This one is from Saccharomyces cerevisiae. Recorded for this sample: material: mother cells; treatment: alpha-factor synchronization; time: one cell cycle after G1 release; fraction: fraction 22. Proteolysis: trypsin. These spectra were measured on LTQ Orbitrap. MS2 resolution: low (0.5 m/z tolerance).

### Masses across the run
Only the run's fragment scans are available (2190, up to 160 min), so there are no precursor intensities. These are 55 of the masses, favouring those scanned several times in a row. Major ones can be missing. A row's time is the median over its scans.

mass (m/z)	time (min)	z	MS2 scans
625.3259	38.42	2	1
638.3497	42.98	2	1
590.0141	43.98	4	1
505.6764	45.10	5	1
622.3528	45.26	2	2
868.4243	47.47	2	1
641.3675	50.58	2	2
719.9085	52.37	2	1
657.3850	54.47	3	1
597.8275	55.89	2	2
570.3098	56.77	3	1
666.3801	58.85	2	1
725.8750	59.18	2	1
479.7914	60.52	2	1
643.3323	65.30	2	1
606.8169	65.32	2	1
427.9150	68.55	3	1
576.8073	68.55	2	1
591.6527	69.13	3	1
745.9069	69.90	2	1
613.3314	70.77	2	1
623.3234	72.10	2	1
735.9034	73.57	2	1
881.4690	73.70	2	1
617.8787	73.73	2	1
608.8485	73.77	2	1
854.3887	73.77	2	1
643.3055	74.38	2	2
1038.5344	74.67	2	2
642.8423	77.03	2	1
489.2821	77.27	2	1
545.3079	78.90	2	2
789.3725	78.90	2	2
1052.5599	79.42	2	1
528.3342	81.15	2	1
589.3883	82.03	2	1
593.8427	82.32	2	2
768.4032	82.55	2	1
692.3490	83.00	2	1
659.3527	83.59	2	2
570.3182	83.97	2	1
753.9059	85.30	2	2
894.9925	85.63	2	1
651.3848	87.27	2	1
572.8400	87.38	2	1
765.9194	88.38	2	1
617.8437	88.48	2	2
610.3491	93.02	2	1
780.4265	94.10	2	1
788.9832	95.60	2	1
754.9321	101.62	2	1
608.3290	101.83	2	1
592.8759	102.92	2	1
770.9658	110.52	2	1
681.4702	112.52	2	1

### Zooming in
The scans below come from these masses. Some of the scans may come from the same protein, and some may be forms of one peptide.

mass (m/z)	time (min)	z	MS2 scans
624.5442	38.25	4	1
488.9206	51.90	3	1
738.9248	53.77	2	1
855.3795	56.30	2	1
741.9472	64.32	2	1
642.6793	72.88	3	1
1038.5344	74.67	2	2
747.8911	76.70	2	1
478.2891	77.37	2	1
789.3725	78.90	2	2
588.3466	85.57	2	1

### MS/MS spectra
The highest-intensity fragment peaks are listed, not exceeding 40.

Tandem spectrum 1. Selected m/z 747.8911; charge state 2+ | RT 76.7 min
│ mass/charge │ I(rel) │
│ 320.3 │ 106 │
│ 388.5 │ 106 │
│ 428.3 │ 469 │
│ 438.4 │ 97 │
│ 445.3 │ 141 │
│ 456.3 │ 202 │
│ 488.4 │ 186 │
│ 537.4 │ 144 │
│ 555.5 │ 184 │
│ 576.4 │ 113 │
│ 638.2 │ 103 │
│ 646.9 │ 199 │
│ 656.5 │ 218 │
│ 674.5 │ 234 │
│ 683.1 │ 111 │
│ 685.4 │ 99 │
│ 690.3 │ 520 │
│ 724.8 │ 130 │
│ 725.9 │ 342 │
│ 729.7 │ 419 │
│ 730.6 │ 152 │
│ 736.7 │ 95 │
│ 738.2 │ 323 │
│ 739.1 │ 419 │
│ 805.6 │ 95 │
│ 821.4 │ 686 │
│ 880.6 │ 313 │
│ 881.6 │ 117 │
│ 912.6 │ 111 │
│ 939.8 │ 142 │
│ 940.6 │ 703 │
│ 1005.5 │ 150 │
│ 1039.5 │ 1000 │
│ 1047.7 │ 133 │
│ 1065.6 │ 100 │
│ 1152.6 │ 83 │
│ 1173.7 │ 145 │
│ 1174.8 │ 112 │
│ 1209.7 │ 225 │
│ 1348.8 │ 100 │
Identified fragments:
1039.5: y10
940.6: y9
428.3: a5
739.1: precursor-H2O²⁺
1209.7: y12
456.3: b5
555.5: b6
537.4: b6-H2O
320.3: y3-NH3
438.4: b5-H2O
1152.6: y11
Best candidate: SPTGIVLMNMGGPSK(+6) (60%); alternatively none of these (40%)

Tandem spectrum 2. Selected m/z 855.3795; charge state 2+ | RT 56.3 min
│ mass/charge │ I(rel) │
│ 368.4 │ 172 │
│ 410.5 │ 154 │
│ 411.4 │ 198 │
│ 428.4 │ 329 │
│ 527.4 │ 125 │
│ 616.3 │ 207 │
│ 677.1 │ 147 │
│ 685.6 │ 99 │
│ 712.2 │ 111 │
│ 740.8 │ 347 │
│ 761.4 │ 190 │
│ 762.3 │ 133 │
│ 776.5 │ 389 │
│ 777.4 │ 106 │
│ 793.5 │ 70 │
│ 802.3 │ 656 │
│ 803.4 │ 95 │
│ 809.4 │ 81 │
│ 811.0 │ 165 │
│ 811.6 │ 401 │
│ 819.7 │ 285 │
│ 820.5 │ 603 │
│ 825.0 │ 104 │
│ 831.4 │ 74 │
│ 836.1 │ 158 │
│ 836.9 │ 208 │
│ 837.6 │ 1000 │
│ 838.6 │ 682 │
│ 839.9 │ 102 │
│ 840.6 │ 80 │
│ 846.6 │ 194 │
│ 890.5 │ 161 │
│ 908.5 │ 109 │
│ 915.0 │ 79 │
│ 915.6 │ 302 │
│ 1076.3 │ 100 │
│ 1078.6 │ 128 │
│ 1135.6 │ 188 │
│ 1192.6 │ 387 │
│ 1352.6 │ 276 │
Identified fragments:
802.3: y6
776.5: y14²⁺
1192.6: y10
740.8: y13²⁺
915.6: y7
1352.6: y11
616.3: y5
846.6: precursor-H2O²⁺
1135.6: y9
811.0: y15-H2O²⁺
890.5: b10-H2O
677.1: y11²⁺
1078.6: y8
908.5: b10
803.4: y6+i
Best candidate: ASAGAC(cam)GGYIWC(cam)ATHK (99%)

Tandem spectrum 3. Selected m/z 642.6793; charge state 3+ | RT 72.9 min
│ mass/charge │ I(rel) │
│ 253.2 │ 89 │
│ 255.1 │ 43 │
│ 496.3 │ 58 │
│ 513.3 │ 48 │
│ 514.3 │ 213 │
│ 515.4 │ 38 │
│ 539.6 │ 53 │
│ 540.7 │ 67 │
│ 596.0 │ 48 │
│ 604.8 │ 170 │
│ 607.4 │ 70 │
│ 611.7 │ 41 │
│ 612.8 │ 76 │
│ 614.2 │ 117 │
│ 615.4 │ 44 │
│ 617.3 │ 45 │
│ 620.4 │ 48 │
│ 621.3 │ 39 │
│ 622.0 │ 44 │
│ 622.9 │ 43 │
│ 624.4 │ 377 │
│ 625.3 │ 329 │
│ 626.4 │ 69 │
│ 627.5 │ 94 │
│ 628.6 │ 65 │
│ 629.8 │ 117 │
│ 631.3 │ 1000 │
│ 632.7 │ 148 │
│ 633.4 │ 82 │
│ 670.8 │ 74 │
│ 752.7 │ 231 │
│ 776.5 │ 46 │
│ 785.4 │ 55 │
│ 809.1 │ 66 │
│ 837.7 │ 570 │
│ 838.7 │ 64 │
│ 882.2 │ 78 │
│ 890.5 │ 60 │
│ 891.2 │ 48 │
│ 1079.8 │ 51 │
Identified fragments:
837.7: y15²⁺
752.7: y13²⁺
604.8: y16³⁺ or y11-H2O²⁺
614.2: y11²⁺
253.2: b2
670.8: y12²⁺
540.7: y10²⁺
809.1: y14²⁺
890.5: b16²⁺
785.4: b14²⁺
1079.8: y10
776.5: b14-H2O²⁺
Best candidate: DHGLYNFPSSVRPVPLK (99%)

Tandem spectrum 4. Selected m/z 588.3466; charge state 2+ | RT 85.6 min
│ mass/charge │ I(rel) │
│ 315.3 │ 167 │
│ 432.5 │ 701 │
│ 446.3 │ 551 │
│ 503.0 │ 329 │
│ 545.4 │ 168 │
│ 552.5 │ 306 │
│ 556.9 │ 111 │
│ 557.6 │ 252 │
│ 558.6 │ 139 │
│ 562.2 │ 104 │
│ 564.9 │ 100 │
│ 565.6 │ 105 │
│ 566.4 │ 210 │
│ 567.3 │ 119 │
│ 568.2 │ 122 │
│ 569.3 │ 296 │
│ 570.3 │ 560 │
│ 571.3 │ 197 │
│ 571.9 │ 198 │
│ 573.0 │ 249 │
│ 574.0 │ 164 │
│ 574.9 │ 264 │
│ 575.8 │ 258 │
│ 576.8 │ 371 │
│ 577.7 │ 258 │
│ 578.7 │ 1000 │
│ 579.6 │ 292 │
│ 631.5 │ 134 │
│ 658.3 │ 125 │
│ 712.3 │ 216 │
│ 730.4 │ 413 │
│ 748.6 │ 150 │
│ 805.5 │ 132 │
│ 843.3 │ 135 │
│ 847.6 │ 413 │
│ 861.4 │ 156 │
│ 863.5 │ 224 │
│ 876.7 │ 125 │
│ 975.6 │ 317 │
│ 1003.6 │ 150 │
Identified fragments:
446.3: y4
730.4: b7
975.6: y9
545.4: y5
315.3: y3
861.4: b8
631.5: b6
805.5: y7
876.7: y8
Best candidate: TVVAFIVMPAK (99%)

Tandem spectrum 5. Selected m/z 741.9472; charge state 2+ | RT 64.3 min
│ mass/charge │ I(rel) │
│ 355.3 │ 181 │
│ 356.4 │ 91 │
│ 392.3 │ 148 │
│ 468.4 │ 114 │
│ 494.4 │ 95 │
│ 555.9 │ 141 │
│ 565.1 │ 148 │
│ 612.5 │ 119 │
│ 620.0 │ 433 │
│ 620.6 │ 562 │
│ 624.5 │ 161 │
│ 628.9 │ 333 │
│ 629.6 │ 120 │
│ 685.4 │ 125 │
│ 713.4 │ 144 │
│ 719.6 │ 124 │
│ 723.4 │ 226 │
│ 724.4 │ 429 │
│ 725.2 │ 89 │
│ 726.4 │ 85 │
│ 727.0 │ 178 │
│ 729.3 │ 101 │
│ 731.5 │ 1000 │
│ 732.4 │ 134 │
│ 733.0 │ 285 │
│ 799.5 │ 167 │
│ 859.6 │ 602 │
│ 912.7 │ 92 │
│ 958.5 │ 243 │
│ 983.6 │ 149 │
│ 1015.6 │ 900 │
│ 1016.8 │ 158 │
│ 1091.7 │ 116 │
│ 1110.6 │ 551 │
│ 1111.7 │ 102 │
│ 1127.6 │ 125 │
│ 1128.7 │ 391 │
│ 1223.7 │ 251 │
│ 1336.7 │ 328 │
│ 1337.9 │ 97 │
Identified fragments:
731.5: y7
1015.6: y10
859.6: y8
620.0: y12-H2O²⁺
1128.7: y11
628.9: y12²⁺
733.0: precursor-H2O²⁺
958.5: y9
355.3: b3
624.5: b6
1016.8: y10+i
392.3: y4
565.1: y11²⁺
713.4: y7-H2O
555.9: y11-H2O²⁺
732.4: y7+i
685.4: y13²⁺
1091.7: b10
468.4: b4
Best candidate: LIQLGVKPLESSAK (99%)

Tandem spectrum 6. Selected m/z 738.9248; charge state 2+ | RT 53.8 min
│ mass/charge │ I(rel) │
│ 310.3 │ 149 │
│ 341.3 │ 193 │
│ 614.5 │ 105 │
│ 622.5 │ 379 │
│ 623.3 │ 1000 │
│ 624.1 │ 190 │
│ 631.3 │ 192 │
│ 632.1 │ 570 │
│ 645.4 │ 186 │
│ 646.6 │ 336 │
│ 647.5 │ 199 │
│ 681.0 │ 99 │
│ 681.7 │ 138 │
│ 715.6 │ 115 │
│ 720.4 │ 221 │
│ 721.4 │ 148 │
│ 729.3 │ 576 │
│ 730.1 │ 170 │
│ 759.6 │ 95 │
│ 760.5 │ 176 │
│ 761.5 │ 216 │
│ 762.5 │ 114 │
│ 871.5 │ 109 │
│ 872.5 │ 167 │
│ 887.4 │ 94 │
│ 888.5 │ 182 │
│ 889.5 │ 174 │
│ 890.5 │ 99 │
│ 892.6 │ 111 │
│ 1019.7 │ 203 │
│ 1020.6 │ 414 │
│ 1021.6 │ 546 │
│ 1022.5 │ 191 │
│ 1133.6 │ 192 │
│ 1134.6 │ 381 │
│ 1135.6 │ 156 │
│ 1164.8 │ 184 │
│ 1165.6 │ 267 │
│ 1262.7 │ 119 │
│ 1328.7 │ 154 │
Identified fragments: no ion series assigned
Best candidate: unidentified

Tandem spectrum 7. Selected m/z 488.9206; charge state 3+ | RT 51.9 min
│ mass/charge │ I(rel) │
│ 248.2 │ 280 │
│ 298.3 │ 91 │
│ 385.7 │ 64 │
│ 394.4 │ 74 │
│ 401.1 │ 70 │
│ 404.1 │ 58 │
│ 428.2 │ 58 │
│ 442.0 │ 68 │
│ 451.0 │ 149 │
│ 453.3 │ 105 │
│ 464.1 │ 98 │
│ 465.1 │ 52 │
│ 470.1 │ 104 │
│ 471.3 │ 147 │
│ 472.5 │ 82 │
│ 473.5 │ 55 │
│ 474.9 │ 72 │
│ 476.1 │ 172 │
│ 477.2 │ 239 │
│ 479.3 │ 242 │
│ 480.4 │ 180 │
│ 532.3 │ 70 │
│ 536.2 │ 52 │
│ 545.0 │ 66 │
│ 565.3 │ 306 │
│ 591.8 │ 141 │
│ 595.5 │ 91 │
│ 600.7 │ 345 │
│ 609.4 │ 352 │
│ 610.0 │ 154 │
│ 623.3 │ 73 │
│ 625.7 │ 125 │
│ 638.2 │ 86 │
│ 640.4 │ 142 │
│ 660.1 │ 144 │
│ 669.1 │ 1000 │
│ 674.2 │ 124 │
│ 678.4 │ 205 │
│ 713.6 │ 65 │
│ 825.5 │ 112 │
Identified fragments:
669.1: y11²⁺
609.4: b10²⁺
565.3: y5
248.2: y2
678.4: y6
451.0: b7²⁺
660.1: b11²⁺ or y11-H2O²⁺
640.4: b5
625.7: y10²⁺
825.5: y7
464.1: y4
394.4: b6²⁺
623.3: b5-NH3
532.3: y9²⁺
545.0: b9²⁺
Best candidate: KSWTHFITSETK (99%)

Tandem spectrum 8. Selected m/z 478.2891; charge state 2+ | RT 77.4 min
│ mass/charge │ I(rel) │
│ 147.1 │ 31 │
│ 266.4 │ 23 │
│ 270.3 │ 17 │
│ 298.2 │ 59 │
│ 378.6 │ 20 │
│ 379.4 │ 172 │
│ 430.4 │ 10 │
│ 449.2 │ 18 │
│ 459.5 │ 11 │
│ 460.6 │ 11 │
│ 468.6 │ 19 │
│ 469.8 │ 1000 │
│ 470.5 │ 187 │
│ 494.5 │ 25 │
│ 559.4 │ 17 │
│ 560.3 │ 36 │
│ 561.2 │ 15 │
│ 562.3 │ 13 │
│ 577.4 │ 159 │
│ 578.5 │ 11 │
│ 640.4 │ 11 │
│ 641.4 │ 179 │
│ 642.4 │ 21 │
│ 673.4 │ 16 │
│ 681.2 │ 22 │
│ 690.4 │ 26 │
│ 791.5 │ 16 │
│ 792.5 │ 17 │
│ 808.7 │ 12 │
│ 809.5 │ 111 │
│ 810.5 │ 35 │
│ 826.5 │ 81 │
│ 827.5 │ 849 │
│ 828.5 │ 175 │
Identified fragments:
827.5: y7
828.5: y7+i
809.5: b7
147.1: y1
690.4: y6
Best candidate: KHVVPTFK (50%); alternatively none of these (50%)

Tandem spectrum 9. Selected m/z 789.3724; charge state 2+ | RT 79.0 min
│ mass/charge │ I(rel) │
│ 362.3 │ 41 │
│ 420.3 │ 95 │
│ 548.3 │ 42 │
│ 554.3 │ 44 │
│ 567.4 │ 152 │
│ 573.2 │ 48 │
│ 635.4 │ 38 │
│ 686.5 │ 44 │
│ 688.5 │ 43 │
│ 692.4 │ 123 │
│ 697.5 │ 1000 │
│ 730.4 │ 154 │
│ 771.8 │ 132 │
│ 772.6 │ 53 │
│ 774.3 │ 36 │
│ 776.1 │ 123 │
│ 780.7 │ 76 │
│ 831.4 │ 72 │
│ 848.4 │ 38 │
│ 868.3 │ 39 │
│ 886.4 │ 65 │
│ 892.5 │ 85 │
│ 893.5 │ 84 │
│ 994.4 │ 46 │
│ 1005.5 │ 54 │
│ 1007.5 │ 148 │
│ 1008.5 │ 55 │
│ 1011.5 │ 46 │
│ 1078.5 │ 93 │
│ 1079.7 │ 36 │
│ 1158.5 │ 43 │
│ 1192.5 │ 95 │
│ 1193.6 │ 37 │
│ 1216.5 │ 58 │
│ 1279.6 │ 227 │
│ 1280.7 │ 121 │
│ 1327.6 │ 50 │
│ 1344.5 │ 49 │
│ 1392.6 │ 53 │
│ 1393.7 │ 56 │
Identified fragments:
1279.6: y10
730.4: y5
567.4: y4
1007.5: y7
1280.7: y10+i
1192.5: y9
420.3: y3
1078.5: y8
831.4: b8-NH3
1393.7: y11+i
1008.5: y7+i
1392.6: y11
1327.6: b11-NH3
1344.5: b11
994.4: b9-NH3
1011.5: b9
554.3: b6-NH3
1158.5: b10
848.4: b8
1193.6: y9+i
1079.7: y8+i
Best candidate: GQISNANYYFWSK (99%)

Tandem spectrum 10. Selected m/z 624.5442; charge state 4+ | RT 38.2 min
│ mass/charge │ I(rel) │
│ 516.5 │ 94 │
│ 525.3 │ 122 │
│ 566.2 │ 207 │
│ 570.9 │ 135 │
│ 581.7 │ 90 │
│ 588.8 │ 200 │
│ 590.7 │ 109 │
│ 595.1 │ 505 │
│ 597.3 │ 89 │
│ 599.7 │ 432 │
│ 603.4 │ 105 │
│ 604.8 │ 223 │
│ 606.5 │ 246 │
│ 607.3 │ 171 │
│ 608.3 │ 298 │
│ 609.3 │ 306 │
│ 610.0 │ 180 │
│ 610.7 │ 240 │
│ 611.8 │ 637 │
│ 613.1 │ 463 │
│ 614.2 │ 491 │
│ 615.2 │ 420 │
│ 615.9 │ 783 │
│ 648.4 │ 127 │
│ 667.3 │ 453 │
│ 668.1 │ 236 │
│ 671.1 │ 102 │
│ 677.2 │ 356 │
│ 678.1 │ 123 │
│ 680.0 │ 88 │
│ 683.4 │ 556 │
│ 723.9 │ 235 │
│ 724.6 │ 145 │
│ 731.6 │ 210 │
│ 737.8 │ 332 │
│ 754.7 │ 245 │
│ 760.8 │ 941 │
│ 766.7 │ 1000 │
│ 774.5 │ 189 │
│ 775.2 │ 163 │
Identified fragments:
683.4: y5
667.3: y12²⁺
723.9: y13²⁺
774.5: y14²⁺ or b22³⁺
Best candidate: TPSYSTSSHTIASGGNYTEHNKR (90%)

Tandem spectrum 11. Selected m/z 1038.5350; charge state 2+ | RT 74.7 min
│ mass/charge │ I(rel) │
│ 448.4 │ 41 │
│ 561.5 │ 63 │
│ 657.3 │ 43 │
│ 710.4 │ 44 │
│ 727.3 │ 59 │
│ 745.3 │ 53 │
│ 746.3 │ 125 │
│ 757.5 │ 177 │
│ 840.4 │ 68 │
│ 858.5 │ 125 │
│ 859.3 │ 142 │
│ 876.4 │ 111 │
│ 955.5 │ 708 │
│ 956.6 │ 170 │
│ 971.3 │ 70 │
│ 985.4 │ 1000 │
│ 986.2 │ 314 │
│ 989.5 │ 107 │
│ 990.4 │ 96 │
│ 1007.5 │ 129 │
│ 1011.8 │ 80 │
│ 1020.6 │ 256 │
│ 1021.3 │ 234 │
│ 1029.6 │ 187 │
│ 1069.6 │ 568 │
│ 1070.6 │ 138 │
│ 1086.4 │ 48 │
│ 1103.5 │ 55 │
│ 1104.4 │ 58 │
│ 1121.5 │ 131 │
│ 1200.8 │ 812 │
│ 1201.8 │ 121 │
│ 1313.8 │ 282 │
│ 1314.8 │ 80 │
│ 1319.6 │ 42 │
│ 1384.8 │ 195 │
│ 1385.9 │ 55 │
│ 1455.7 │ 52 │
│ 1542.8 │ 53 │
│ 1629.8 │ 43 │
Identified fragments:
1200.8: y11
955.5: y9
1069.6: y10
1313.8: y12
1384.8: y13
1029.6: precursor-H2O²⁺
757.5: y7
956.6: y9+i
859.3: b10-NH3 or y17²⁺
1070.6: y10+i
1121.5: b12
1007.5: b11
858.5: y8
746.3: b9-NH3
1201.8: y11+i
876.4: b10
989.5: b11-H2O
1314.8: y12+i
561.5: y5
1104.4: b12-NH3
1385.9: y13+i
1103.5: b12-H2O
1542.8: y15
745.3: b9-H2O
1455.7: y14
1629.8: y16
657.3: y12²⁺
1319.6: b14
448.4: y4
Best candidate: QGSSSSSAAIMNPTPVLTVTK (99%)

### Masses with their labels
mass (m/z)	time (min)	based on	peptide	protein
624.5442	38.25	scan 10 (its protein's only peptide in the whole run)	TPSYSTSSHTIASGGNYTEHNKR	COT1 (rests on one peptide)
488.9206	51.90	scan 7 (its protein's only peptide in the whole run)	KSWTHFITSETK	CKA2 (rests on one peptide)
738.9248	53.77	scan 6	not assigned	-
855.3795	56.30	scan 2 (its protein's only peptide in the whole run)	ASAGAC(cam)GGYIWC(cam)ATHK	MNN1 (rests on one peptide)
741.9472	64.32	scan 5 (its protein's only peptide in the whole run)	LIQLGVKPLESSAK	SRP72 (rests on one peptide)
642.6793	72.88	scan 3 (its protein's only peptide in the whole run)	DHGLYNFPSSVRPVPLK	SLH1 (rests on one peptide)
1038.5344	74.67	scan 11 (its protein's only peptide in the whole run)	QGSSSSSAAIMNPTPVLTVTK	RTS1 (rests on one peptide)
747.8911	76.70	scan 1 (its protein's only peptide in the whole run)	SPTGIVLMNMGGPSK(+6) (uncertain)	HEM15, if the peptide is right (rests on one peptide)
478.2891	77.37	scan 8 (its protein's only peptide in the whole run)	KHVVPTFK (uncertain)	HRQ1, if the peptide is right (rests on one peptide)
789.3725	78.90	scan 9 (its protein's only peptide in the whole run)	GQISNANYYFWSK	CYM1 (rests on one peptide)
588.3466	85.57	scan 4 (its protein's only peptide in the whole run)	TVVAFIVMPAK	GSY2 (rests on one peptide)